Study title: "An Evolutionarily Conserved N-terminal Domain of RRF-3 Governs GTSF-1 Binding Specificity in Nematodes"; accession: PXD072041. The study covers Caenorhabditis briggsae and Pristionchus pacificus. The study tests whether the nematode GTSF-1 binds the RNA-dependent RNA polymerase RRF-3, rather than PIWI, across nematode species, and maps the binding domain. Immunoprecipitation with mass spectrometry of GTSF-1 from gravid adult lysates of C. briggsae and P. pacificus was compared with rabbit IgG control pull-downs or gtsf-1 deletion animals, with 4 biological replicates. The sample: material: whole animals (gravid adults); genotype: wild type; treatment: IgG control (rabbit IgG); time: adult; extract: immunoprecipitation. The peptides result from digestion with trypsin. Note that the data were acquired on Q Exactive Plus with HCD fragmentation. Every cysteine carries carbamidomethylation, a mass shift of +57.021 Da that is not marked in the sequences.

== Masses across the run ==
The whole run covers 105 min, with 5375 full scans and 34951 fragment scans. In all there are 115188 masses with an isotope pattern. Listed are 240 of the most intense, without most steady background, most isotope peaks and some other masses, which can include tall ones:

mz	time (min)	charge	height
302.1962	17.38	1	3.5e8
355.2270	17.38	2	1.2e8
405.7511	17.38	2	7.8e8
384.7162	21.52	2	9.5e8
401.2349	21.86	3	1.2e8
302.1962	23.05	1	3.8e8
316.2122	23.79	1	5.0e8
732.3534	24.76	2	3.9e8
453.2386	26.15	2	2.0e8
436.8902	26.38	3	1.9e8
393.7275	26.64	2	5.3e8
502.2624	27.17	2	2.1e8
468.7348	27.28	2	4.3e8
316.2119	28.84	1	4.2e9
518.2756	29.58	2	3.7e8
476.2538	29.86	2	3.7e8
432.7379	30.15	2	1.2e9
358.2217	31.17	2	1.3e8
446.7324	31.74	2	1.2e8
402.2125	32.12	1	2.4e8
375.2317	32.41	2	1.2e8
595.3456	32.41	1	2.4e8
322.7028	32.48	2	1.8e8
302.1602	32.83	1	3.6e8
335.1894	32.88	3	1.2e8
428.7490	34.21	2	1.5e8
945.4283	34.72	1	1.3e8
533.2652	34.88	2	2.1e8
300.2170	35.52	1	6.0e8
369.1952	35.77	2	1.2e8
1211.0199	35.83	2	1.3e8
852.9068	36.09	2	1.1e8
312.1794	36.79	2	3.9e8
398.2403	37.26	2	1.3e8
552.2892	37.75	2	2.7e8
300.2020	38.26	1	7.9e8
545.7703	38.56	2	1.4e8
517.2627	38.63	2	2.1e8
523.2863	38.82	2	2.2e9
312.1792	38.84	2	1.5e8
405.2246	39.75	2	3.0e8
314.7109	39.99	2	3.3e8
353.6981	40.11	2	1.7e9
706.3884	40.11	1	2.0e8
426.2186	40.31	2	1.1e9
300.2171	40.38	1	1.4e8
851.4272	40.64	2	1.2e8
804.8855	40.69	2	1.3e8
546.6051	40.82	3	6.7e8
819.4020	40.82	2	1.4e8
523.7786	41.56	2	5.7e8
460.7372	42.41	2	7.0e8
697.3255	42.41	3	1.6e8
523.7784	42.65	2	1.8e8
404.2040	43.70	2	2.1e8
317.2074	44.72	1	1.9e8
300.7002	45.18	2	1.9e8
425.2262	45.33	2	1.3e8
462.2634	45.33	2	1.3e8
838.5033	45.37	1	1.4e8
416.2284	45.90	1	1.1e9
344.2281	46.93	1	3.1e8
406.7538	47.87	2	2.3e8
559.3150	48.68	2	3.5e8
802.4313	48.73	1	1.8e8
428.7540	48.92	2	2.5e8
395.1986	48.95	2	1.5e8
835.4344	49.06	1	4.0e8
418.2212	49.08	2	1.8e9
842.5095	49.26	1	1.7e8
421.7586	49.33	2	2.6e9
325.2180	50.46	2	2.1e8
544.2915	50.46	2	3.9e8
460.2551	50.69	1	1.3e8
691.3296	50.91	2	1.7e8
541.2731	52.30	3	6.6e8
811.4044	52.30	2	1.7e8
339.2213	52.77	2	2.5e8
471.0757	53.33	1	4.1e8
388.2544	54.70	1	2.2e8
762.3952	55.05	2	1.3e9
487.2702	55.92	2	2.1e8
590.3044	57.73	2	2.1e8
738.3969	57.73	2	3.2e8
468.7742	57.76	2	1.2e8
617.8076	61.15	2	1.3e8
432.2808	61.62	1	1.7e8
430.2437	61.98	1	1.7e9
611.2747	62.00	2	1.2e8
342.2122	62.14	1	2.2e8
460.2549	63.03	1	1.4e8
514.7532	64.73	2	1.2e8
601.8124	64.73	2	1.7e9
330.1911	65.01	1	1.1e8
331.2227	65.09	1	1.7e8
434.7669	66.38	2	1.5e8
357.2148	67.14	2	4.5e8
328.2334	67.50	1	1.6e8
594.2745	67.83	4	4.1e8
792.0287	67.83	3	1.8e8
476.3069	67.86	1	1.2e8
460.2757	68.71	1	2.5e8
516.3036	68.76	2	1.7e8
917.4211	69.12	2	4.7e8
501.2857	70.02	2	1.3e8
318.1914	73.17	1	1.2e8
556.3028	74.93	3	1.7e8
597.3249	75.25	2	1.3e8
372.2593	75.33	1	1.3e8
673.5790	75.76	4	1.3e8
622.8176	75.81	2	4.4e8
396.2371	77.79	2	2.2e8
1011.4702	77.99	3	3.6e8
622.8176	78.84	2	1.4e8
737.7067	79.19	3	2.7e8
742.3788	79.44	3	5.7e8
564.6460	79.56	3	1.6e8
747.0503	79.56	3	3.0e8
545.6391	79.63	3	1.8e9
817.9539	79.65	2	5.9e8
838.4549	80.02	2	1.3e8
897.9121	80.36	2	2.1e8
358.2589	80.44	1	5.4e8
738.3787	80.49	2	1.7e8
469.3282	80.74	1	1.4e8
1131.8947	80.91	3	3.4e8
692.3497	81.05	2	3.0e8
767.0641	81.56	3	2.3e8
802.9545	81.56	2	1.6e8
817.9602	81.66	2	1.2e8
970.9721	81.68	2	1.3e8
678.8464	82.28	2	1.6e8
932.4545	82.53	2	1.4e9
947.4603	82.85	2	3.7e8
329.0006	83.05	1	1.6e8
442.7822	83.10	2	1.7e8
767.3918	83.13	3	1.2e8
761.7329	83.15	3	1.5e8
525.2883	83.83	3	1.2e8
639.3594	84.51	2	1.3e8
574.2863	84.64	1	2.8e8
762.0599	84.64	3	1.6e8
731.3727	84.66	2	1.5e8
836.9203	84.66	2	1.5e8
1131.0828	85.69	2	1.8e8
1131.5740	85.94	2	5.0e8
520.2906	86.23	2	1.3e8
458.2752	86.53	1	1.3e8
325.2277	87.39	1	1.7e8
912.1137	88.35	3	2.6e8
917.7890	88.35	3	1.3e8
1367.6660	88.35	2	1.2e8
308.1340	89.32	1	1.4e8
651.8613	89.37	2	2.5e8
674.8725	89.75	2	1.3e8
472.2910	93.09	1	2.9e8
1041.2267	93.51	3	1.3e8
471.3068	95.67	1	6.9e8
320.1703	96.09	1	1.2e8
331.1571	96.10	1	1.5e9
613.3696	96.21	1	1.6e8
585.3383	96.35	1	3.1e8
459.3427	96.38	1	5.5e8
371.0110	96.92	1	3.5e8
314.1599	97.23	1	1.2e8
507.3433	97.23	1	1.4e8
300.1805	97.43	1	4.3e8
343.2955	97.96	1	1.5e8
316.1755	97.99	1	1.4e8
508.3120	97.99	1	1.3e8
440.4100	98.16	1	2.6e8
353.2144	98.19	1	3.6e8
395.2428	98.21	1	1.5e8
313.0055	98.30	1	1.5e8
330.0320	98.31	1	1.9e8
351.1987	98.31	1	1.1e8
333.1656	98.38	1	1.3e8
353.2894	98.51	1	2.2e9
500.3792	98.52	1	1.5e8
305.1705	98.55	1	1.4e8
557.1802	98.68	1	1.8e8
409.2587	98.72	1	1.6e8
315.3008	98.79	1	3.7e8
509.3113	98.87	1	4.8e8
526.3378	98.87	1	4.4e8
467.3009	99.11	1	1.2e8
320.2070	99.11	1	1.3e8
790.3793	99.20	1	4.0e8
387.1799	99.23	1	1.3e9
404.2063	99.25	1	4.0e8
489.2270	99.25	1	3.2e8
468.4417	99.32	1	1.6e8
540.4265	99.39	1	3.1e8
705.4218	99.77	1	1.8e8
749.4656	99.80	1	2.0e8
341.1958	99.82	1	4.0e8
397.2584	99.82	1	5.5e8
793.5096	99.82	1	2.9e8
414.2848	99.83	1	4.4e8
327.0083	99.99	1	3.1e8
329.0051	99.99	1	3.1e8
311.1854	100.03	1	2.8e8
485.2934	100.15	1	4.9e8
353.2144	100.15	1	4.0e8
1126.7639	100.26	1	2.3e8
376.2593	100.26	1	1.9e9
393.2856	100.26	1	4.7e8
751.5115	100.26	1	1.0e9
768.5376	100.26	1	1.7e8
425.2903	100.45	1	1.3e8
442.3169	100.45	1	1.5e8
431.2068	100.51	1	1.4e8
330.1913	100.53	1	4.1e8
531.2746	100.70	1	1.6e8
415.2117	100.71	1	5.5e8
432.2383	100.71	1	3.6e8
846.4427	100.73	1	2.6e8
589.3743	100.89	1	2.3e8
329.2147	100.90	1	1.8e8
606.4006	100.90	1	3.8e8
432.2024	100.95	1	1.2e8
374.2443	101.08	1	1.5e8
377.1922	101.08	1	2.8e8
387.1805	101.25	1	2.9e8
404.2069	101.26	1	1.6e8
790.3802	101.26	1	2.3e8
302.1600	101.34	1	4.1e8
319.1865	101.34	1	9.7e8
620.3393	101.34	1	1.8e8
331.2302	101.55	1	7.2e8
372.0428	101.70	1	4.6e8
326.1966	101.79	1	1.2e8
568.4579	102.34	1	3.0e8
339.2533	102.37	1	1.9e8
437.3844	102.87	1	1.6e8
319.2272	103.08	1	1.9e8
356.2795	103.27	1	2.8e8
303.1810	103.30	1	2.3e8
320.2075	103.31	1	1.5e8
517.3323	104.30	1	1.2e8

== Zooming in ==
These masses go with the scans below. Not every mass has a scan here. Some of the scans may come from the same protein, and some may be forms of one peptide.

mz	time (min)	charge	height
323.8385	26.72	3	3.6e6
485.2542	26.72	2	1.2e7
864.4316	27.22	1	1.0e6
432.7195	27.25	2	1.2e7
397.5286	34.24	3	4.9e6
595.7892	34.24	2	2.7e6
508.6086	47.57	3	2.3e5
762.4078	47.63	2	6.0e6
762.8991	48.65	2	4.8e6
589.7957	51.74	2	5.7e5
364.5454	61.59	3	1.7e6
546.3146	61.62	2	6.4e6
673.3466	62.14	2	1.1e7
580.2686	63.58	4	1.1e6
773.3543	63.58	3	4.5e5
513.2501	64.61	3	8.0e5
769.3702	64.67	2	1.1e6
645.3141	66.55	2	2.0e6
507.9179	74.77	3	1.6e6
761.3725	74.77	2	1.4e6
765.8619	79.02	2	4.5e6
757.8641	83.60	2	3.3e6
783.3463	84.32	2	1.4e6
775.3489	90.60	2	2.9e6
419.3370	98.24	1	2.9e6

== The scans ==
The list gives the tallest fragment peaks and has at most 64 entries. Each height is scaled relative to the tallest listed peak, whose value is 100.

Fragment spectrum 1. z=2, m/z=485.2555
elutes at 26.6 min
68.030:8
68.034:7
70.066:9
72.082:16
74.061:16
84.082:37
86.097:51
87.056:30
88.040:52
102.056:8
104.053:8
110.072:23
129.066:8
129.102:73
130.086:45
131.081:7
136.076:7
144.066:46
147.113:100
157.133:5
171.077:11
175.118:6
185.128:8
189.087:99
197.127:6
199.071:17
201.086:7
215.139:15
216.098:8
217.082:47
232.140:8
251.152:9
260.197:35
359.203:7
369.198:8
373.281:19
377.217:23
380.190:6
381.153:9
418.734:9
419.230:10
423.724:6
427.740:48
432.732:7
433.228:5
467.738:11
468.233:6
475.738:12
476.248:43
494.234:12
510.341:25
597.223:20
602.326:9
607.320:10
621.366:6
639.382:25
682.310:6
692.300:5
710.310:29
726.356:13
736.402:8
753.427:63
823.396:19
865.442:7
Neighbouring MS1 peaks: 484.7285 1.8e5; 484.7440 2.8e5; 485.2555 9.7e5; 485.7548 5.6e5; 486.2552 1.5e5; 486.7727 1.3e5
Proposed sequence: DTNEHLLK
Confidence: confident, 99%
Also possible: none found
Protein: Glutamate dehydrogenase (WBGene00304687, A0A8R1V652, Pristionchus pacificus)
Peak annotations: 147.113 (y1 +K), 260.197 (y2 +L), 373.281 (y3 +L), 510.341 (y4 +H), 639.382 (y5 +E), 753.427 (y6 +N), 377.217 (y6(2+)), 427.740 (y7(2+) +T), 217.082 (b2 +DT), 597.223 (b5 +NEH), 710.310 (b6 +L), 823.396 (b7 +L), 129.102 (y1-H2O), 130.086 (y1-NH3), 736.402 (y6-NH3), 418.734 (y7-H2O(2+)), 419.230 (y7-NH3(2+)), 199.071 (b2-H2O), 692.300 (b6-H2O), 88.040 (a1), 189.087 (a2), 476.248 (precursor-H2O(2+)), 216.098 (int TN), 251.152 (int HL), 380.190 (int EHL), 381.153 (int NEH), 494.234 (int NEHL), 74.061 (imm(T)), 84.082 (imm(K-NH3)), 86.097 (imm(L/I)), 87.056 (imm(N)), 102.056 (imm(E)), 110.072 (imm(H))

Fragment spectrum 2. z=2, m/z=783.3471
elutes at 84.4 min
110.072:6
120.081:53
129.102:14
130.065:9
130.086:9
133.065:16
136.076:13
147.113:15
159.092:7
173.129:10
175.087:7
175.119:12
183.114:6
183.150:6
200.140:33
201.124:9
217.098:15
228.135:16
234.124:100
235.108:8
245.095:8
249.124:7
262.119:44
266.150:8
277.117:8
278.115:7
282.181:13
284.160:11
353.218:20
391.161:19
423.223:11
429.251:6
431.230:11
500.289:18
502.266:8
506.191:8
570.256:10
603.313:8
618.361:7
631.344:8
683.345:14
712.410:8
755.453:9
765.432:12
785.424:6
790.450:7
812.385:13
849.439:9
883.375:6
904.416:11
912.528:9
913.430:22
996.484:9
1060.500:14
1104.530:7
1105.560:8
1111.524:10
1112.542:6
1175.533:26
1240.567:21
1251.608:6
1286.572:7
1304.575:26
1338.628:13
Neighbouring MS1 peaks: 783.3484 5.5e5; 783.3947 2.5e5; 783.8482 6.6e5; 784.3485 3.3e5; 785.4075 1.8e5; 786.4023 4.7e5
Proposed sequence: NFEDFTELM(ox)FEK
Confidence: confident, 99%
Also possible: none found
Protein: Glutamate dehydrogenase (WBGene00304687, A0A8R1V652, Pristionchus pacificus)
Peak annotations: 147.113 (y1 +K), 423.223 (y3 +FE), 570.256 (y4 +M(ox)), 683.345 (y5 +L), 812.385 (y6 +E), 913.430 (y7 +T), 1060.500 (y8 +F), 1175.533 (y9 +D), 1304.575 (y10 +E), 262.119 (b2 +NF), 391.161 (b3 +E), 506.191 (b4 +D), 129.102 (y1-H2O), 130.086 (y1-NH3), 849.439 (y7-CH4SO), 1111.524 (y9-CH4SO), 1240.567 (y10-CH4SO), 1286.572 (y10-H2O), 245.095 (b2-NH3), 234.124 (a2), 249.124 (int FT), 277.117 (int FE), 120.081 (imm(F))

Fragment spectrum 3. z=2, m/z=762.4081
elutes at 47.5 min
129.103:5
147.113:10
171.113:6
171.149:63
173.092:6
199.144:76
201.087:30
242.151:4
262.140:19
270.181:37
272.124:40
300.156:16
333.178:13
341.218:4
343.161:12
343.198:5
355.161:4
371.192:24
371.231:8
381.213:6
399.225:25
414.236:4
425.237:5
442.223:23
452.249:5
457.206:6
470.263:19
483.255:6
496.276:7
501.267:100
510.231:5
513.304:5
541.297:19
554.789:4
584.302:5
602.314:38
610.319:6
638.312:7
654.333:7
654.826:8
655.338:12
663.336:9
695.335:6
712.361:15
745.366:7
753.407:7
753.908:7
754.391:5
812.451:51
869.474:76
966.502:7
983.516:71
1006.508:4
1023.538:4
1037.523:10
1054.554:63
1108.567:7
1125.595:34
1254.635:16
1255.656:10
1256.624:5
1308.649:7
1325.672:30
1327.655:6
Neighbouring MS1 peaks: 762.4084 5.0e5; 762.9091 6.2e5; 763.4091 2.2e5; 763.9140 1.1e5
Proposed sequence: VVAEAANGPITPAADK
Confidence: confident, 99%
Also possible: none found
Protein: Glutamate dehydrogenase (WBGene00304687, A0A8R1V652, Pristionchus pacificus)
Peak annotations: 147.113 (y1 +K), 262.140 (y2 +D), 333.178 (y3 +A), 501.267 (y5 +PA), 602.314 (y6 +T), 812.451 (y8 +PI), 869.474 (y9 +G), 983.516 (y10 +N), 1054.554 (y11 +A), 1125.595 (y12 +A), 1254.635 (y13 +E), 1325.672 (y14 +A), 663.336 (y14(2+)), 199.144 (b2 +VV), 270.181 (b3 +A), 399.225 (b4 +E), 470.263 (b5 +A), 541.297 (b6 +A), 655.338 (b7 +N), 712.361 (b8 +G), 1023.538 (b11 +PIT), 129.103 (y1-H2O), 483.255 (y5-H2O), 584.302 (y6-H2O), 1037.523 (y11-NH3), 1108.567 (y12-NH3), 554.789 (y12-NH3(2+)), 1308.649 (y14-NH3), 654.333 (y14-H2O(2+)), 654.826 (y14-NH3(2+)), 381.213 (b4-H2O), 452.249 (b5-H2O), 638.312 (b7-NH3), 695.335 (b8-NH3), 171.149 (a2), 371.231 (a4), 513.304 (a6), 753.407 (precursor-H2O(2+)), 171.113 (int VA), 173.092 (int AE-CO), 201.087 (int AE), 272.124 (int AEA), 300.156 (int VAE), 343.161 (int AEAA), 355.161 (int PAAD), 371.192 (int VAEA), 753.908 (precursor-H2O(2+) 13C)

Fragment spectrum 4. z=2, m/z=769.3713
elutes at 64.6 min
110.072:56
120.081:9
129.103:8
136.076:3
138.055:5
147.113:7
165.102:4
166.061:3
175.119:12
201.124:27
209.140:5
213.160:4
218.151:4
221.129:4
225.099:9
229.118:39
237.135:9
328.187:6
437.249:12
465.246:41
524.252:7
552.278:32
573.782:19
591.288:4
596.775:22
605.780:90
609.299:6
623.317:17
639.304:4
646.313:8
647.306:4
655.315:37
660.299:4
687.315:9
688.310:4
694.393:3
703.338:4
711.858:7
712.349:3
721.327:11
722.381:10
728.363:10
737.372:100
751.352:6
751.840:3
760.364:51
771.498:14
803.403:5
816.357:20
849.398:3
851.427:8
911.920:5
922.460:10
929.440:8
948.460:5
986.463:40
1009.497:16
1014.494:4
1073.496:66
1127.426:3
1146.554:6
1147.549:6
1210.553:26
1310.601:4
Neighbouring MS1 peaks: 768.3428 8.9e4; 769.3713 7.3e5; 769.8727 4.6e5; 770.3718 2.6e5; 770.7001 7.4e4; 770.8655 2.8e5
Proposed sequence: DIVHSGLEYTM(ox)TR
Confidence: confident, 99%
Also possible: none found
Protein: Glutamate dehydrogenase (WBGene00304687, A0A8R1V652, Pristionchus pacificus)
Peak annotations: 175.119 (y1 +R), 524.252 (y4 +TM(ox)T), 687.315 (y5 +Y), 816.357 (y6 +E), 929.440 (y7 +L), 986.463 (y8 +G), 1073.496 (y9 +S), 1210.553 (y10 +H), 605.780 (y10(2+)), 655.315 (y11(2+) +V), 711.858 (y12(2+) +I), 229.118 (b2 +DI), 328.187 (b3 +V), 465.246 (b4 +H), 552.278 (b5 +S), 609.299 (b6 +G), 722.381 (b7 +L), 851.427 (b8 +E), 1014.494 (b9 +Y), 623.317 (y5-CH4SO), 922.460 (y8-CH4SO), 1009.497 (y9-CH4SO), 1146.554 (y10-CH4SO), 573.782 (y10-CH4SO(2+)), 596.775 (y10-H2O(2+)), 646.313 (y11-H2O(2+)), 703.338 (y12-NH3(2+)), 591.288 (b6-H2O), 201.124 (a2), 437.249 (a4), 694.393 (a7), 737.372 (precursor-CH4SO(2+)), 760.364 (precursor-H2O(2+)), 209.140 (int VH-CO), 213.160 (int IV), 225.099 (int HS), 237.135 (int VH), 110.072 (imm(H)), 136.076 (imm(Y)), 1147.549 (y10-CH4SO 13C)

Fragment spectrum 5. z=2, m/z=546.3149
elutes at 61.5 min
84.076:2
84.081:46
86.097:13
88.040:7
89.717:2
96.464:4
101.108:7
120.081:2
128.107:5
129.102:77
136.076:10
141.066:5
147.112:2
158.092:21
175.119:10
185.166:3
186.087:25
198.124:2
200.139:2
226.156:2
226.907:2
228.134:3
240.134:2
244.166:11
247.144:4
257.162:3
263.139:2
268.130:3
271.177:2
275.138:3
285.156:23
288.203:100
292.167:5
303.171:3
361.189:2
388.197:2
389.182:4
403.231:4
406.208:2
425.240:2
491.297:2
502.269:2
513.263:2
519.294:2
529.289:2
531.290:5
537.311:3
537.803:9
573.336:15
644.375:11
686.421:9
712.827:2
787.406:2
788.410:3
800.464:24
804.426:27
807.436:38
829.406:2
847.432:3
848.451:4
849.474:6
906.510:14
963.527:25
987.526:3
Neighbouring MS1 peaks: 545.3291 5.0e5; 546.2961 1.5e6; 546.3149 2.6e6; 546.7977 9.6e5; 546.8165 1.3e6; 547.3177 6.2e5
Proposed sequence: KYNLGLDIR
Confidence: confident, 99%
Also possible: none found
Protein: Glutamate dehydrogenase (WBGene00304687, A0A8R1V652, Pristionchus pacificus)
Peak annotations: 175.119 (y1 +R), 288.203 (y2 +I), 403.231 (y3 +D), 573.336 (y5 +GL), 686.421 (y6 +L), 800.464 (y7 +N), 963.527 (y8 +Y), 292.167 (b2 +KY), 406.208 (b3 +N), 519.294 (b4 +L), 804.426 (b7 +GLD), 158.092 (y1-NH3), 271.177 (y2-NH3), 275.138 (b2-NH3), 388.197 (b3-H2O), 389.182 (b3-NH3), 502.269 (b4-NH3), 787.406 (b7-NH3), 101.108 (a1), 491.297 (a4), 537.311 (precursor-H2O(2+)), 537.803 (precursor-NH3(2+)), 200.139 (int NL-CO), 228.134 (int NL), 84.081 (imm(K-NH3)), 86.097 (imm(L/I)), 88.040 (imm(D)), 136.076 (imm(Y))
Further peaks fit a co-eluting peptide: NAVYLQDIR [z=2] - 186.087 (b2), 285.156 (b3), 531.290 (y4), 644.375 (y5), 807.436 (y6), 906.510 (y7)

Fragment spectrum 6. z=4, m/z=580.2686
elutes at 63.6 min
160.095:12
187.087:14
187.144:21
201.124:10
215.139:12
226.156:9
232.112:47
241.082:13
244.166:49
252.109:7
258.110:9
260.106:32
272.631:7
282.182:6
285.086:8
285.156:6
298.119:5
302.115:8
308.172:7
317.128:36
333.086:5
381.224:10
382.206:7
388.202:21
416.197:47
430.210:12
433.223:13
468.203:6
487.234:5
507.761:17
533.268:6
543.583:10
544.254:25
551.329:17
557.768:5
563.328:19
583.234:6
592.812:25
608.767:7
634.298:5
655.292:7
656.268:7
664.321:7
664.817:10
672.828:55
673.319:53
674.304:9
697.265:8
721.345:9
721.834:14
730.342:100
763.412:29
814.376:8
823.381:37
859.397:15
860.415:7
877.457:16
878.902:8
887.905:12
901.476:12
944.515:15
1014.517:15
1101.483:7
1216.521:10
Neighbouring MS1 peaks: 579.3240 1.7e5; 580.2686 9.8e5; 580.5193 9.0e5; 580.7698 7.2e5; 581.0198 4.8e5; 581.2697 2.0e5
Proposed sequence: CVGVQEWDCGIHNPDGIHPK
Confidence: confident, 99%
Also possible: none found
Protein: Glutamate dehydrogenase (WBGene00304687, A0A8R1V652, Pristionchus pacificus)
Peak annotations: 244.166 (y2 +PK), 381.224 (y3 +H), 551.329 (y5 +GI), 763.412 (y7 +PD), 382.206 (y7(2+)), 877.457 (y8 +N), 1014.517 (y9 +H), 507.761 (y9(2+)), 592.812 (y11(2+) +GI), 672.828 (y12(2+) +C), 730.342 (y13(2+) +D), 487.234 (y13(3+)), 823.381 (y14(2+) +W), 887.905 (y15(2+) +E), 260.106 (b2 +CV), 317.128 (b3 +G), 416.197 (b4 +V), 544.254 (b5 +Q), 226.156 (y2-H2O), 664.321 (y12-NH3(2+)), 721.834 (y13-NH3(2+)), 814.376 (y14-H2O(2+)), 878.902 (y15-H2O(2+)), 655.292 (b6-H2O), 656.268 (b6-NH3), 232.112 (a2), 388.202 (a4), 252.109 (int HN), 258.110 (int QE), 285.156 (int GVQ), 302.115 (int WD), 308.172 (int GIH), 333.086 (int DCG), 468.203 (int CGIH), 664.817 (y12-NH3(2+) 13C)

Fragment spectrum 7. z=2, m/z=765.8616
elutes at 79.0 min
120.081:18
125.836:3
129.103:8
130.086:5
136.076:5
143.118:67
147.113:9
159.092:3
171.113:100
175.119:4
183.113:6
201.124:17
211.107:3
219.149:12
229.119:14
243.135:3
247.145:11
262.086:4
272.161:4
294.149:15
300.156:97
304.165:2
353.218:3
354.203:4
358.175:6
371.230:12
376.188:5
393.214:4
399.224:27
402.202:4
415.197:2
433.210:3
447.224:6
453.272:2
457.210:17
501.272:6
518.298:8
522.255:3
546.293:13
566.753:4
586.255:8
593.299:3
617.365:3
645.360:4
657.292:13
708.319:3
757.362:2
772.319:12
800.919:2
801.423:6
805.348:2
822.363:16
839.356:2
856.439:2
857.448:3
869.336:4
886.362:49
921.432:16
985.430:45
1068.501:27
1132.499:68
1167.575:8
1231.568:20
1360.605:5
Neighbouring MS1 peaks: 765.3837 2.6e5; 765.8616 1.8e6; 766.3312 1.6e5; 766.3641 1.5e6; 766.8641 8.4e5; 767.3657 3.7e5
Proposed sequence: GLEVFVNDAEYM(ox)K
Confidence: confident, 99%
Also possible: none found
Protein: Glutamate dehydrogenase (WBGene00304687, A0A8R1V652, Pristionchus pacificus)
Peak annotations: 147.113 (y1 +K), 294.149 (y2 +M(ox)), 457.210 (y3 +Y), 586.255 (y4 +E), 657.292 (y5 +A), 772.319 (y6 +D), 886.362 (y7 +N), 985.430 (y8 +V), 1132.499 (y9 +F), 566.753 (y9(2+)), 1231.568 (y10 +V), 1360.605 (y11 +E), 171.113 (b2 +GL), 300.156 (b3 +E), 399.224 (b4 +V), 546.293 (b5 +F), 645.360 (b6 +V), 129.103 (y1-H2O), 130.086 (y1-NH3), 393.214 (y3-CH4SO), 522.255 (y4-CH4SO), 708.319 (y6-CH4SO), 822.363 (y7-CH4SO), 869.336 (y7-NH3), 921.432 (y8-CH4SO), 1068.501 (y9-CH4SO), 1167.575 (y10-CH4SO), 143.118 (a2), 272.161 (a3), 371.230 (a4), 518.298 (a5), 617.365 (a6), 201.124 (int EV-CO), 211.107 (int EV-H2O), 219.149 (int VF-CO), 229.119 (int EV), 243.135 (int LE), 247.145 (int VF), 358.175 (int EVF-H2O), 376.188 (int EVF), 120.081 (imm(F)), 136.076 (imm(Y))

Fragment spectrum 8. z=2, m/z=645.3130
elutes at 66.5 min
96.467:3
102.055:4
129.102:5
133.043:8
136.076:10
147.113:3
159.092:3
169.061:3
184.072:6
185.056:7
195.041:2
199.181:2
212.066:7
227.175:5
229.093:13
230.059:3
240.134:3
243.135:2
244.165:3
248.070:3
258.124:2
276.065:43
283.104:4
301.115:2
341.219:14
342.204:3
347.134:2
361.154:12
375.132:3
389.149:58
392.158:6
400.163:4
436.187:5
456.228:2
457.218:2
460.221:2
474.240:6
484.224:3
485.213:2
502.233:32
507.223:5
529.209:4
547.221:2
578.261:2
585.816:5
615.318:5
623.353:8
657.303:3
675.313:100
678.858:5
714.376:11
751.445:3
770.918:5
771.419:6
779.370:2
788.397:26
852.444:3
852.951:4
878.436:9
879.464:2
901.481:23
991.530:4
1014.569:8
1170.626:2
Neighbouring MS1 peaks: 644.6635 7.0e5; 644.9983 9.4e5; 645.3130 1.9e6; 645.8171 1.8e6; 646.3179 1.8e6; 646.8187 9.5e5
Proposed sequence: CDILIPAACEK
Confidence: confident, 99%
Also possible: none found
Protein: Glutamate dehydrogenase (WBGene00304687, A0A8R1V652, Pristionchus pacificus)
Peak annotations: 147.113 (y1 +K), 436.187 (y3 +CE), 507.223 (y4 +A), 578.261 (y5 +A), 675.313 (y6 +P), 788.397 (y7 +I), 901.481 (y8 +L), 1014.569 (y9 +I), 276.065 (b2 +CD), 389.149 (b3 +I), 502.233 (b4 +L), 615.318 (b5 +I), 129.102 (y1-H2O), 657.303 (y6-H2O), 484.224 (b4-H2O), 133.043 (a1), 248.070 (a2), 361.154 (a3), 474.240 (a4), 199.181 (int IL-CO), 227.175 (int IL), 240.134 (int PAA), 342.204 (int DIL), 400.163 (int PAAC), 529.209 (int PAACE), 102.055 (imm(E))

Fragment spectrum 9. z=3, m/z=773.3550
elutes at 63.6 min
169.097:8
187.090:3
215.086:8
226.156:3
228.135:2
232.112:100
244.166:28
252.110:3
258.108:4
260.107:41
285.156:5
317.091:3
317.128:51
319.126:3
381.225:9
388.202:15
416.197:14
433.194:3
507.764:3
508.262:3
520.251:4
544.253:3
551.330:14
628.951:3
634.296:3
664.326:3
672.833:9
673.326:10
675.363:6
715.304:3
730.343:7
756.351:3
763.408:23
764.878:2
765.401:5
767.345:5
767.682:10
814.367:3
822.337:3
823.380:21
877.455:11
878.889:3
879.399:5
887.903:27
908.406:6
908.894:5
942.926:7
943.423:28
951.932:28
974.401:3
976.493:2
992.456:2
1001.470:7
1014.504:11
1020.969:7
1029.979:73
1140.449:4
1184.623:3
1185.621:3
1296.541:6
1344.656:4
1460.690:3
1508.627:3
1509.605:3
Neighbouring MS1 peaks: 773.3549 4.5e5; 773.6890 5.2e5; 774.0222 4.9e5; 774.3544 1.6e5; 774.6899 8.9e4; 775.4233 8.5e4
The same neutral mass as scan 6, in a different charge state and at about the same time. The peaks in common include that scan's y7, y8, y9, y9(2+), y12(2+), y13(2+), y14(2+) and y15(2+).
Proposed sequence: CVGVQEWDCGIHNPDGIHPK
Confidence: confident, 99%
Also possible: none found
Protein: Glutamate dehydrogenase (WBGene00304687, A0A8R1V652, Pristionchus pacificus)
Peak annotations: 244.166 (y2 +PK), 381.225 (y3 +H), 551.330 (y5 +GI), 763.408 (y7 +PD), 877.455 (y8 +N), 1014.504 (y9 +H), 507.764 (y9(2+)), 1184.623 (y11 +GI), 1344.656 (y12 +C), 672.833 (y12(2+)), 730.343 (y13(2+) +D), 823.380 (y14(2+) +W), 887.903 (y15(2+) +E), 951.932 (y16(2+) +Q), 1001.470 (y17(2+) +V), 1029.979 (y18(2+) +G), 260.107 (b2 +CV), 317.128 (b3 +G), 416.197 (b4 +V), 544.253 (b5 +Q), 974.401 (b8 +EWD), 226.156 (y2-H2O), 878.889 (y15-H2O(2+)), 879.399 (y15-NH3(2+)), 942.926 (y16-H2O(2+)), 943.423 (y16-NH3(2+)), 992.456 (y17-H2O(2+)), 1020.969 (y18-H2O(2+)), 232.112 (a2), 388.202 (a4), 767.345 (precursor-H2O(3+)), 767.682 (precursor-NH3(3+)), 228.135 (int VQ), 252.110 (int HN), 258.108 (int QE), 285.156 (int GVQ), 520.251 (int PDGIH), 508.262 (y9(2+) 13C), 1185.621 (y11 13C)

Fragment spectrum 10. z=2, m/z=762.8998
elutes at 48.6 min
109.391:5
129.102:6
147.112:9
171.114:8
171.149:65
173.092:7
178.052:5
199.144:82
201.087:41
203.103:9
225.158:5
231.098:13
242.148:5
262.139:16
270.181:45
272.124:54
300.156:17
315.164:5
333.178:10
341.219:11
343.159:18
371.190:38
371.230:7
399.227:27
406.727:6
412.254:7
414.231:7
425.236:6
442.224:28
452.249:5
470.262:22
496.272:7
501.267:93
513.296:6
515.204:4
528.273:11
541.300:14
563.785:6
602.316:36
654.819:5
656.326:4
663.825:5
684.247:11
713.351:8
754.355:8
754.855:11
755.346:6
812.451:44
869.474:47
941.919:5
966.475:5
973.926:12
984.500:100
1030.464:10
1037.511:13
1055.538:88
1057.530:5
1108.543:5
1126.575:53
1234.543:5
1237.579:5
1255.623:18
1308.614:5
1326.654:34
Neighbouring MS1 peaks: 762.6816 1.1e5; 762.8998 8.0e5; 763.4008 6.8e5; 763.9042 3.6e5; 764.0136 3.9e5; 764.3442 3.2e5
Relative to scan 3, the neutral mass is about 0.98 Da heavier. Shared peaks include that scan's b6, y1, y2, y3, y5, y6, y8 and y9. Shifted by that mass: that scan's b7 to 656.326, b8 to 713.351, y10 to 984.500, y11 to 1055.538, y12 to 1126.575.
Proposed sequence: VVAEAAN(deam)GPITPAADK
Confidence: confident, 99%
Also possible: none found
Protein: Glutamate dehydrogenase (WBGene00304687, A0A8R1V652, Pristionchus pacificus)
Peak annotations: 147.112 (y1 +K), 262.139 (y2 +D), 333.178 (y3 +A), 501.267 (y5 +PA), 602.316 (y6 +T), 812.451 (y8 +PI), 406.727 (y8(2+)), 869.474 (y9 +G), 984.500 (y10 +N(deam)), 1055.538 (y11 +A), 528.273 (y11(2+)), 1126.575 (y12 +A), 563.785 (y12(2+)), 1255.623 (y13 +E), 1326.654 (y14 +A), 663.825 (y14(2+)), 199.144 (b2 +VV), 270.181 (b3 +A), 399.227 (b4 +E), 470.262 (b5 +A), 541.300 (b6 +A), 656.326 (b7 +N(deam)), 713.351 (b8 +G), 129.102 (y1-H2O), 315.164 (y3-H2O), 452.249 (b5-H2O), 171.149 (a2), 371.230 (a4), 171.114 (int VA), 173.092 (int AE-CO), 201.087 (int AE), 272.124 (int AEA), 300.156 (int VAE), 343.159 (int AEAA), 371.190 (int VAEA)

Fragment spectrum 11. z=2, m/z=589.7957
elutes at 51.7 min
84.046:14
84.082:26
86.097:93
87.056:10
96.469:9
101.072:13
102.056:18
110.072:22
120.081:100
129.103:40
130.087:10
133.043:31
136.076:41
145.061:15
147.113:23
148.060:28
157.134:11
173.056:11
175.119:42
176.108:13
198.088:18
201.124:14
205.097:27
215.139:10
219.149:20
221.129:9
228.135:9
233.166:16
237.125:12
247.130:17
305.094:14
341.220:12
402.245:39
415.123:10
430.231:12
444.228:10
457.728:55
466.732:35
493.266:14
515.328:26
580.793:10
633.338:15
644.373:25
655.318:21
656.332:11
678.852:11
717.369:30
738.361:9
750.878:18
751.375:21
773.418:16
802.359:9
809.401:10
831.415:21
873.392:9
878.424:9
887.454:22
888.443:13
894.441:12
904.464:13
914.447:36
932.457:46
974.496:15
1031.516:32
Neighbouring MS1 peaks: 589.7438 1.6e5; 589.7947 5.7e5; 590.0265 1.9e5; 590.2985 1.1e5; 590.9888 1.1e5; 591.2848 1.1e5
Proposed sequence: FGSNEELGAVR
Confidence: confident, 99%
Also possible: none found
Protein: Ubxn-1 (WBGene00204196, A0A2A6BMR5, Pristionchus pacificus)
Peak annotations: 175.119 (y1 +R), 402.245 (y4 +GAV), 515.328 (y5 +L), 644.373 (y6 +E), 773.418 (y7 +E), 887.454 (y8 +N), 444.228 (y8(2+)), 974.496 (y9 +S), 1031.516 (y10 +G), 205.097 (b2 +FG), 580.793 (precursor-H2O(2+)), 228.135 (int GAV), 341.220 (int LGAV), 84.046 (imm(E-H2O)), 86.097 (imm(L/I)), 87.056 (imm(N)), 102.056 (imm(E)), 120.081 (imm(F))

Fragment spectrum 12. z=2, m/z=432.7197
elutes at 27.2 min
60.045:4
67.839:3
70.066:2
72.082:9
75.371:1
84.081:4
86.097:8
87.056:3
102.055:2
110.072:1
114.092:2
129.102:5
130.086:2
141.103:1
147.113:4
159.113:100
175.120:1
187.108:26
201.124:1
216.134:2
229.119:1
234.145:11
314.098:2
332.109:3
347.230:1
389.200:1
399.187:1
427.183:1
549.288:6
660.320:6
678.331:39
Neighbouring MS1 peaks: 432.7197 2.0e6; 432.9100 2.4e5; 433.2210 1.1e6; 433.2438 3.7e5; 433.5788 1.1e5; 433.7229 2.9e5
Proposed sequence: SVEDSISK
Confidence: probable, 90%
Also possible: SVEESVSK - unlikely, 5%
Protein: Glutamate dehydrogenase (WBGene00304687, A0A8R1V652, Pristionchus pacificus)
Peak annotations, assuming the first: 147.113 (y1 +K), 234.145 (y2 +S), 347.230 (y3 +I), 549.288 (y5 +DS), 678.331 (y6 +E), 389.200 (y7(2+) +V), 187.108 (b2 +SV), 129.102 (y1-H2O), 130.086 (y1-NH3), 216.134 (y2-H2O), 660.320 (y6-H2O), 60.045 (a1), 159.113 (a2), 201.124 (int SI), 229.119 (int VE), 314.098 (int EDS-H2O), 332.109 (int EDS), 72.082 (imm(V)), 84.081 (imm(K-NH3)), 86.097 (imm(L/I)), 102.055 (imm(E))

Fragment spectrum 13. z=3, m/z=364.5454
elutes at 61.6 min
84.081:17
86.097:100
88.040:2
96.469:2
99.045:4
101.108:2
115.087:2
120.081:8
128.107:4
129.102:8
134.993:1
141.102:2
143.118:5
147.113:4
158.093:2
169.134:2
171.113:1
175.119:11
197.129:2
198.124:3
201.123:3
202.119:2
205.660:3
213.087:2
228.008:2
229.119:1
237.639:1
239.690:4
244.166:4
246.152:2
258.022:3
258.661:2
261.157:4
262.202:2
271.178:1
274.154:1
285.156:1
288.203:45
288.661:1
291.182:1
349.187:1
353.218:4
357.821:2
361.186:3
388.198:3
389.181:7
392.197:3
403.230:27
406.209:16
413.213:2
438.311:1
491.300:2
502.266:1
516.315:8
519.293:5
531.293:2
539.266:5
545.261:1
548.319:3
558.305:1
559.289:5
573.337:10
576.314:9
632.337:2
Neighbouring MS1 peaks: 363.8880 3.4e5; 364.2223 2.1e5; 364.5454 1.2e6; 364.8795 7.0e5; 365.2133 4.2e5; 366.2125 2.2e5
Same neutral mass as scan 5, at another charge and at about the same time. Shared peaks include scan 5's b3, b4, y1, y2, y3 and y5.
Proposed sequence: KYNLGLDIR
Confidence: confident, 99%
Also possible: none found
Protein: Glutamate dehydrogenase (WBGene00304687, A0A8R1V652, Pristionchus pacificus)
Peak annotations: 175.119 (y1 +R), 288.203 (y2 +I), 403.230 (y3 +D), 202.119 (y3(2+)), 516.315 (y4 +L), 258.661 (y4(2+)), 573.337 (y5 +G), 406.209 (b3 +KYN), 519.293 (b4 +L), 576.314 (b5 +G), 288.661 (b5(2+)), 158.093 (y1-NH3), 271.178 (y2-NH3), 274.154 (b2-H2O), 388.198 (b3-H2O), 389.181 (b3-NH3), 502.266 (b4-NH3), 558.305 (b5-H2O), 559.289 (b5-NH3), 101.108 (a1), 491.300 (a4), 548.319 (a5), 143.118 (int LG-CO), 171.113 (int LG), 201.123 (int LD-CO), 229.119 (int LD), 285.156 (int NLG), 84.081 (imm(K-NH3)), 86.097 (imm(L/I)), 88.040 (imm(D))

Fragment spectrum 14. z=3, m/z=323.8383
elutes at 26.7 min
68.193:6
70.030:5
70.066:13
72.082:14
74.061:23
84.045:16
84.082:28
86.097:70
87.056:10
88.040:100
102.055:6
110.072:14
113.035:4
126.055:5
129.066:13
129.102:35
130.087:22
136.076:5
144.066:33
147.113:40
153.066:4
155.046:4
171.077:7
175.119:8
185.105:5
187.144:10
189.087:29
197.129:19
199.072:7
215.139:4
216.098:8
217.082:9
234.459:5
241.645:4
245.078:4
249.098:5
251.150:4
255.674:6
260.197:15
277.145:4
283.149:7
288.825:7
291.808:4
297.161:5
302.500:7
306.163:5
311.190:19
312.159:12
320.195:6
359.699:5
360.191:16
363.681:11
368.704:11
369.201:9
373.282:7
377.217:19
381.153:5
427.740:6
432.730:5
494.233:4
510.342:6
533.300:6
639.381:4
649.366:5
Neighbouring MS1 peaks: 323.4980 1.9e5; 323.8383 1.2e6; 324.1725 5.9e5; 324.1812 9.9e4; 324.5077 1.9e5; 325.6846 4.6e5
The same neutral mass as scan 1, in a different charge state and at about the same time. The peaks in common include that scan's b2, y1, y2, y3, y4, y5, y6(2+) and y7(2+).
Proposed sequence: DTNEHLLK
Confidence: confident, 99%
Also possible: none found
Protein: Glutamate dehydrogenase (WBGene00304687, A0A8R1V652, Pristionchus pacificus)
Peak annotations: 147.113 (y1 +K), 74.061 (y1(2+)), 260.197 (y2 +L), 373.282 (y3 +L), 187.144 (y3(2+)), 510.342 (y4 +H), 255.674 (y4(2+)), 639.381 (y5 +E), 320.195 (y5(2+)), 377.217 (y6(2+) +N), 427.740 (y7(2+) +T), 217.082 (b2 +DT), 129.102 (y1-H2O), 130.087 (y1-NH3), 311.190 (y5-H2O(2+)), 368.704 (y6-NH3(2+)), 199.072 (b2-H2O), 88.040 (a1), 189.087 (a2), 216.098 (int TN), 251.150 (int HL), 381.153 (int NEH), 494.233 (int NEHL), 84.045 (imm(E-H2O)), 84.082 (imm(K-NH3)), 86.097 (imm(L/I)), 87.056 (imm(N)), 102.055 (imm(E)), 110.072 (imm(H))

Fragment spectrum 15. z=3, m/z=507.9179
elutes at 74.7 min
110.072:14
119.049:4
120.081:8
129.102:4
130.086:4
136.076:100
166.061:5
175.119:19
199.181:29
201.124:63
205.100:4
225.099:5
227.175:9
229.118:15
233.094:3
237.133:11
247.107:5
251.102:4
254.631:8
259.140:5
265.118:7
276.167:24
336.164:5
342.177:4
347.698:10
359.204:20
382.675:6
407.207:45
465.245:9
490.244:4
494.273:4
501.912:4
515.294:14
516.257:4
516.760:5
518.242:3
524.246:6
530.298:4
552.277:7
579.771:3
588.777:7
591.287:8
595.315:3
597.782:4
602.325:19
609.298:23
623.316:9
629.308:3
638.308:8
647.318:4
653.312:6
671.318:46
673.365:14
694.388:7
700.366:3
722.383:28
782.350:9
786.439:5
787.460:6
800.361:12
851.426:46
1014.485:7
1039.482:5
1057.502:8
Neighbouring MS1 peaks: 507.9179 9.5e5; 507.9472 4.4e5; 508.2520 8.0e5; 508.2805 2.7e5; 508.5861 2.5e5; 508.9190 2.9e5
Against scan 4, the neutral mass is about 16.00 Da lighter. Shared peaks include that scan's b2, b4, b5, b6, b7, b8, b9 and y1. Moved by the same mass, divided by the ion's charge: scan 4's y5 to 671.318, y6 to 800.361, y9 to 1057.502, y10(2+) to 597.782, y11(2+) to 647.318.
Proposed sequence: DIVHSGLEYTMTR
Confidence: confident, 99%
Also possible: none found
Protein: Glutamate dehydrogenase (WBGene00304687, A0A8R1V652, Pristionchus pacificus)
Peak annotations: 175.119 (y1 +R), 276.167 (y2 +T), 407.207 (y3 +M), 254.631 (y4(2+) +T), 671.318 (y5 +Y), 336.164 (y5(2+)), 800.361 (y6 +E), 1057.502 (y9 +SGL), 597.782 (y10(2+) +H), 647.318 (y11(2+) +V), 229.118 (b2 +DI), 465.245 (b4 +VH), 552.277 (b5 +S), 609.298 (b6 +G), 722.383 (b7 +L), 851.426 (b8 +E), 1014.485 (b9 +Y), 259.140 (y2-NH3), 490.244 (y4-H2O), 653.312 (y5-H2O), 782.350 (y6-H2O), 1039.482 (y9-H2O), 588.777 (y10-H2O(2+)), 638.308 (y11-H2O(2+)), 591.287 (b6-H2O), 201.124 (a2), 694.388 (a7), 501.912 (precursor-H2O(3+)), 205.100 (int TM-CO), 225.099 (int HS), 233.094 (int TM), 237.133 (int VH), 247.107 (int YT-H2O), 265.118 (int YT), 110.072 (imm(H)), 136.076 (imm(Y))

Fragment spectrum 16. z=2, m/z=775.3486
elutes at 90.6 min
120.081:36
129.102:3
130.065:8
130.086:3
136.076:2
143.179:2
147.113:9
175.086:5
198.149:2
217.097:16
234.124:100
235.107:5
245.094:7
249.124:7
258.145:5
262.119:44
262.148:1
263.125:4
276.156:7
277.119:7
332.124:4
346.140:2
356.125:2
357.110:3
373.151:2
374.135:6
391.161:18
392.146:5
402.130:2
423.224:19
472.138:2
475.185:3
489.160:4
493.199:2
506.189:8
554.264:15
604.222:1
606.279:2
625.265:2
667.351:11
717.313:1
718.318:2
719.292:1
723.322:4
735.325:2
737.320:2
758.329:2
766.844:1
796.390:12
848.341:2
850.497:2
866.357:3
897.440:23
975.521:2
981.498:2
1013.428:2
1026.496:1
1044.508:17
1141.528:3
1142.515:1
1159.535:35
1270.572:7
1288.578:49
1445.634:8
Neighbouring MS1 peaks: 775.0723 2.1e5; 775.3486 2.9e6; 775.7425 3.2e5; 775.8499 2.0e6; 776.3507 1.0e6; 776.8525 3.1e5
Against scan 2, this peptide measures about 16.00 Da lighter. The peaks in common include scan 2's b2, b3, b4, y1 and y3. Shifted by that mass: scan 2's y4 to 554.264, y5 to 667.351, y6 to 796.390, y7 to 897.440, y8 to 1044.508.
Proposed sequence: NFEDFTELMFEK
Confidence: confident, 99%
Also possible: none found
Protein: Glutamate dehydrogenase (WBGene00304687, A0A8R1V652, Pristionchus pacificus)
Peak annotations: 147.113 (y1 +K), 276.156 (y2 +E), 423.224 (y3 +F), 554.264 (y4 +M), 667.351 (y5 +L), 796.390 (y6 +E), 897.440 (y7 +T), 1044.508 (y8 +F), 1159.535 (y9 +D), 1288.578 (y10 +E), 262.119 (b2 +NF), 391.161 (b3 +E), 506.189 (b4 +D), 129.102 (y1-H2O), 130.086 (y1-NH3), 258.145 (y2-H2O), 1026.496 (y8-H2O), 1141.528 (y9-H2O), 1142.515 (y9-NH3), 1270.572 (y10-H2O), 245.094 (b2-NH3), 373.151 (b3-H2O), 374.135 (b3-NH3), 489.160 (b4-NH3), 234.124 (a2), 249.124 (int FT), 277.119 (int FE), 392.146 (int FED), 120.081 (imm(F))

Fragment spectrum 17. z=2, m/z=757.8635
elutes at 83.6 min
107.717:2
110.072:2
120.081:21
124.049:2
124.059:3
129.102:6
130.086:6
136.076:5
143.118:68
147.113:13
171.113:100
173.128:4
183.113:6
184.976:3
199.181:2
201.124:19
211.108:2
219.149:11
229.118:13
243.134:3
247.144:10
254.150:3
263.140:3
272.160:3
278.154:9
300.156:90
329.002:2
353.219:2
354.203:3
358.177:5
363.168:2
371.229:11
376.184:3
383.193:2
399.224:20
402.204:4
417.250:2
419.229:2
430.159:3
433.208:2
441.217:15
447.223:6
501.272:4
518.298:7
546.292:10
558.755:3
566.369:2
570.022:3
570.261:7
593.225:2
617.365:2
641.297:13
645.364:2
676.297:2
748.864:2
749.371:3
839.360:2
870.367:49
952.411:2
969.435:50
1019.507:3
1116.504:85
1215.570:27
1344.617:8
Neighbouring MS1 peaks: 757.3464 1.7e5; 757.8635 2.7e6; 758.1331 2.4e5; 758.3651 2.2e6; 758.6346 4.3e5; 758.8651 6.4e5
Relative to scan 7, this peptide measures about 16.00 Da lighter. The peaks in common include that scan's b2, b3, b4, b5, b6 and y1. Moved by the same mass: scan 7's y2 to 278.154, y3 to 441.217, y4 to 570.261, y5 to 641.297, y7 to 870.367.
Proposed sequence: GLEVFVNDAEYMK
Confidence: confident, 99%
Also possible: none found
Protein: Glutamate dehydrogenase (WBGene00304687, A0A8R1V652, Pristionchus pacificus)
Peak annotations: 147.113 (y1 +K), 278.154 (y2 +M), 441.217 (y3 +Y), 570.261 (y4 +E), 641.297 (y5 +A), 870.367 (y7 +ND), 969.435 (y8 +V), 1116.504 (y9 +F), 558.755 (y9(2+)), 1215.570 (y10 +V), 1344.617 (y11 +E), 171.113 (b2 +GL), 300.156 (b3 +E), 399.224 (b4 +V), 546.292 (b5 +F), 645.364 (b6 +V), 129.102 (y1-H2O), 130.086 (y1-NH3), 952.411 (y8-NH3), 143.118 (a2), 272.160 (a3), 371.229 (a4), 518.298 (a5), 617.365 (a6), 748.864 (precursor-H2O(2+)), 201.124 (int EV-CO), 211.108 (int EV-H2O), 219.149 (int VF-CO), 229.118 (int EV), 243.134 (int LE), 247.144 (int VF), 358.177 (int EVF-H2O), 376.184 (int EVF), 430.159 (int NDAE), 120.081 (imm(F)), 136.076 (imm(Y)), 749.371 (precursor-H2O(2+) 13C)

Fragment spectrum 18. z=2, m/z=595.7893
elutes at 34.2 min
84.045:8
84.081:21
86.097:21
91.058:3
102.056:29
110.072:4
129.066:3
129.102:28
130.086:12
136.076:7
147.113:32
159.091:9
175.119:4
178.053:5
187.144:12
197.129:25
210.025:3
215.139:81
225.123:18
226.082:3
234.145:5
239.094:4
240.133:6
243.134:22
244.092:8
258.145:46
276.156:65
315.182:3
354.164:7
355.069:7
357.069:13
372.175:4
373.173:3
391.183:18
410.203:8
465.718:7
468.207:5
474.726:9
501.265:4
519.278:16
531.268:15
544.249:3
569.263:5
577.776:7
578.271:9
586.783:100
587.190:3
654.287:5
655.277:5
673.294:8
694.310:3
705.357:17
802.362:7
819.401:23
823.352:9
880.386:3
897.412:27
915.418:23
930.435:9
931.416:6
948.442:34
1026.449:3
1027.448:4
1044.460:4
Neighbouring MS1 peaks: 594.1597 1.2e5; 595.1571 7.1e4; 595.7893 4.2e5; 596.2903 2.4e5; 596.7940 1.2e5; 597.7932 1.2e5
Proposed sequence: ELENWKDEK
Confidence: confident, 99%
Also possible: none found
Protein: Glutamate dehydrogenase (WBGene00304687, A0A8R1V652, Pristionchus pacificus)
Peak annotations: 147.113 (y1 +K), 276.156 (y2 +E), 391.183 (y3 +D), 519.278 (y4 +K), 705.357 (y5 +W), 819.401 (y6 +N), 410.203 (y6(2+)), 948.442 (y7 +E), 474.726 (y7(2+)), 531.268 (y8(2+) +L), 243.134 (b2 +EL), 372.175 (b3 +E), 915.418 (b7), 1044.460 (b8 +E), 129.102 (y1-H2O), 130.086 (y1-NH3), 258.145 (y2-H2O), 373.173 (y3-H2O), 501.265 (y4-H2O), 930.435 (y7-H2O), 931.416 (y7-NH3), 465.718 (y7-H2O(2+)), 225.123 (b2-H2O), 354.164 (b3-H2O), 468.207 (b4-H2O), 654.287 (b5-H2O), 655.277 (b5-NH3), 897.412 (b7-H2O), 1026.449 (b8-H2O), 102.056 (a1), 215.139 (a2), 586.783 (precursor-H2O(2+)), 226.082 (int EN-H2O), 244.092 (int EN), 315.182 (int WK), 544.249 (int NWKD), 84.045 (imm(E-H2O)), 84.081 (imm(K-NH3)), 86.097 (imm(L/I)), 159.091 (imm(W))

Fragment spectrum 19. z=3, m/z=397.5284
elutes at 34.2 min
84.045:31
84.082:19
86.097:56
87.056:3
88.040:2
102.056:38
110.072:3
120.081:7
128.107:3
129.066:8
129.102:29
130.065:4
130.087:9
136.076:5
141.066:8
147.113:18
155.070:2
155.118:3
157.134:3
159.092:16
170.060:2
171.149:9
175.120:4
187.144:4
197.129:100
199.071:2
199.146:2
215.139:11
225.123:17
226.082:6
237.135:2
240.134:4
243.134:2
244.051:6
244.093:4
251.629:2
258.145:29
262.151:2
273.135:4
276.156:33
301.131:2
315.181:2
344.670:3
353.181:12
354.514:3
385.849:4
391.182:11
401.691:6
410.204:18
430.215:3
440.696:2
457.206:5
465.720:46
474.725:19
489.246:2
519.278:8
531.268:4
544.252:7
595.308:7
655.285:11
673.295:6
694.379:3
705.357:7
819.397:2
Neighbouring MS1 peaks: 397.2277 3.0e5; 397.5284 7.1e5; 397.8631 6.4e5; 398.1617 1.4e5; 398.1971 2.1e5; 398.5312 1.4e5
The same neutral mass as scan 18, in a different charge state and at about the same time. The peaks in common include scan 18's y2, y3, y4, y5, y6, y6(2+), y7(2+) and y8(2+).
Proposed sequence: ELENWKDEK
Confidence: confident, 99%
Also possible: none found
Protein: Glutamate dehydrogenase (WBGene00304687, A0A8R1V652, Pristionchus pacificus)
Peak annotations: 147.113 (y1 +K), 276.156 (y2 +E), 391.182 (y3 +D), 519.278 (y4 +K), 705.357 (y5 +W), 353.181 (y5(2+)), 819.397 (y6 +N), 410.204 (y6(2+)), 474.725 (y7(2+) +E), 531.268 (y8(2+) +L), 354.514 (y8(3+)), 243.134 (b2 +EL), 129.102 (y1-H2O), 130.087 (y1-NH3), 258.145 (y2-H2O), 251.629 (y4-NH3(2+)), 344.670 (y5-NH3(2+)), 401.691 (y6-NH3(2+)), 465.720 (y7-H2O(2+)), 225.123 (b2-H2O), 102.056 (a1), 215.139 (a2), 226.082 (int EN-H2O), 244.093 (int EN), 273.135 (int NW-CO), 301.131 (int NW), 315.181 (int WK), 544.252 (int NWKD), 84.045 (imm(E-H2O)), 84.082 (imm(K-NH3)), 86.097 (imm(L/I)), 87.056 (imm(N)), 88.040 (imm(D)), 159.092 (imm(W))

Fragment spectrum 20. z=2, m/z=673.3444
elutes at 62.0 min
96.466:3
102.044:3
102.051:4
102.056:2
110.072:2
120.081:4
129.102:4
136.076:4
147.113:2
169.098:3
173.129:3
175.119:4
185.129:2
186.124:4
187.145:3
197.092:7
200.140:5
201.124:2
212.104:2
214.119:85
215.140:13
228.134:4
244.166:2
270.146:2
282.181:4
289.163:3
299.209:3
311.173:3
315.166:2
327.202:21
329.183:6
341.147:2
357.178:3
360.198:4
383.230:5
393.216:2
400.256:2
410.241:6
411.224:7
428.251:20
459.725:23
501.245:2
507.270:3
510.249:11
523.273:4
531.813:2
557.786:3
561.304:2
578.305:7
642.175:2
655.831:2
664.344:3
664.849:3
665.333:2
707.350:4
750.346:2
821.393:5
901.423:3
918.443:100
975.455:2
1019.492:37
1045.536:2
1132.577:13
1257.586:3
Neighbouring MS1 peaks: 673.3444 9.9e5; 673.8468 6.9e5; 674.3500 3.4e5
Proposed sequence: VNITPNEAFANR
Confidence: confident, 99%
Also possible: none found
Protein: Glutamate dehydrogenase (WBGene00304687, A0A8R1V652, Pristionchus pacificus)
Peak annotations: 175.119 (y1 +R), 289.163 (y2 +N), 360.198 (y3 +A), 507.270 (y4 +F), 578.305 (y5 +A), 707.350 (y6 +E), 821.393 (y7 +N), 918.443 (y8 +P), 459.725 (y8(2+)), 1019.492 (y9 +T), 510.249 (y9(2+)), 1132.577 (y10 +I), 214.119 (b2 +VN), 327.202 (b3 +I), 428.251 (b4 +T), 901.423 (y8-NH3), 501.245 (y9-H2O(2+)), 557.786 (y10-H2O(2+)), 197.092 (b2-NH3), 410.241 (b4-H2O), 411.224 (b4-NH3), 186.124 (a2), 299.209 (a3), 400.256 (a4), 664.344 (precursor-H2O(2+)), 187.145 (int IT-CO), 200.140 (int NI-CO), 212.104 (int PN), 215.140 (int IT), 228.134 (int NI), 311.173 (int NIT-H2O), 329.183 (int NIT), 341.147 (int PNE), 102.056 (imm(E)), 120.081 (imm(F)), 664.849 (precursor-H2O(2+) 13C)

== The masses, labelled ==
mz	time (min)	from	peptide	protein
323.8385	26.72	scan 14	DTNEHLLK	Glutamate dehydrogenase (A0A8R1V652)
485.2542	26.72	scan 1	DTNEHLLK	Glutamate dehydrogenase (A0A8R1V652)
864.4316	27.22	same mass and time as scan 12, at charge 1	SVEDSISK	Glutamate dehydrogenase (A0A8R1V652)
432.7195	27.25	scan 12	SVEDSISK	Glutamate dehydrogenase (A0A8R1V652)
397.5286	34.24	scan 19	ELENWKDEK	Glutamate dehydrogenase (A0A8R1V652)
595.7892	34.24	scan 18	ELENWKDEK	Glutamate dehydrogenase (A0A8R1V652)
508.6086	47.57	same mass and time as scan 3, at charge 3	VVAEAANGPITPAADK	Glutamate dehydrogenase (A0A8R1V652)
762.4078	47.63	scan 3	VVAEAANGPITPAADK	Glutamate dehydrogenase (A0A8R1V652)
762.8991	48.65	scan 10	VVAEAAN(deam)GPITPAADK	Glutamate dehydrogenase (A0A8R1V652)
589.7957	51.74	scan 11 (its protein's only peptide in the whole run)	FGSNEELGAVR	Ubxn-1 (A0A2A6BMR5) (rests on one peptide)
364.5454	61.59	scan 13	KYNLGLDIR	Glutamate dehydrogenase (A0A8R1V652)
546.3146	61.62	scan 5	KYNLGLDIR	Glutamate dehydrogenase (A0A8R1V652)
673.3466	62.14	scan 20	VNITPNEAFANR	Glutamate dehydrogenase (A0A8R1V652)
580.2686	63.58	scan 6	CVGVQEWDCGIHNPDGIHPK	Glutamate dehydrogenase (A0A8R1V652)
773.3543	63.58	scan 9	CVGVQEWDCGIHNPDGIHPK	Glutamate dehydrogenase (A0A8R1V652)
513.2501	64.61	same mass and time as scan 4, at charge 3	DIVHSGLEYTM(ox)TR	Glutamate dehydrogenase (A0A8R1V652)
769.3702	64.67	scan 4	DIVHSGLEYTM(ox)TR	Glutamate dehydrogenase (A0A8R1V652)
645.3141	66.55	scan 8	CDILIPAACEK	Glutamate dehydrogenase (A0A8R1V652)
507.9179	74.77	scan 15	DIVHSGLEYTMTR	Glutamate dehydrogenase (A0A8R1V652)
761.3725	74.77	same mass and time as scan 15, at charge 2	DIVHSGLEYTMTR	Glutamate dehydrogenase (A0A8R1V652)
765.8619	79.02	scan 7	GLEVFVNDAEYM(ox)K	Glutamate dehydrogenase (A0A8R1V652)
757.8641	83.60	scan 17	GLEVFVNDAEYMK	Glutamate dehydrogenase (A0A8R1V652)
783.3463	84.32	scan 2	NFEDFTELM(ox)FEK	Glutamate dehydrogenase (A0A8R1V652)
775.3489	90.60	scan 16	NFEDFTELMFEK	Glutamate dehydrogenase (A0A8R1V652)
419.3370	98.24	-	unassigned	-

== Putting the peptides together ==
- Scans 1, 2, 3, 4, 5, 6, 7, 8, 9, 10, 12, 13, 14, 15, 16, 17, 18, 19 and 20: 11 peptides of Glutamate dehydrogenase (WBGene00304687, A0A8R1V652, Pristionchus pacificus). These scans cover residues 260-272, 308-336, 347-369, 383-398, 445-460, 466-477, 485-497 and 508-516 of its 539 residues.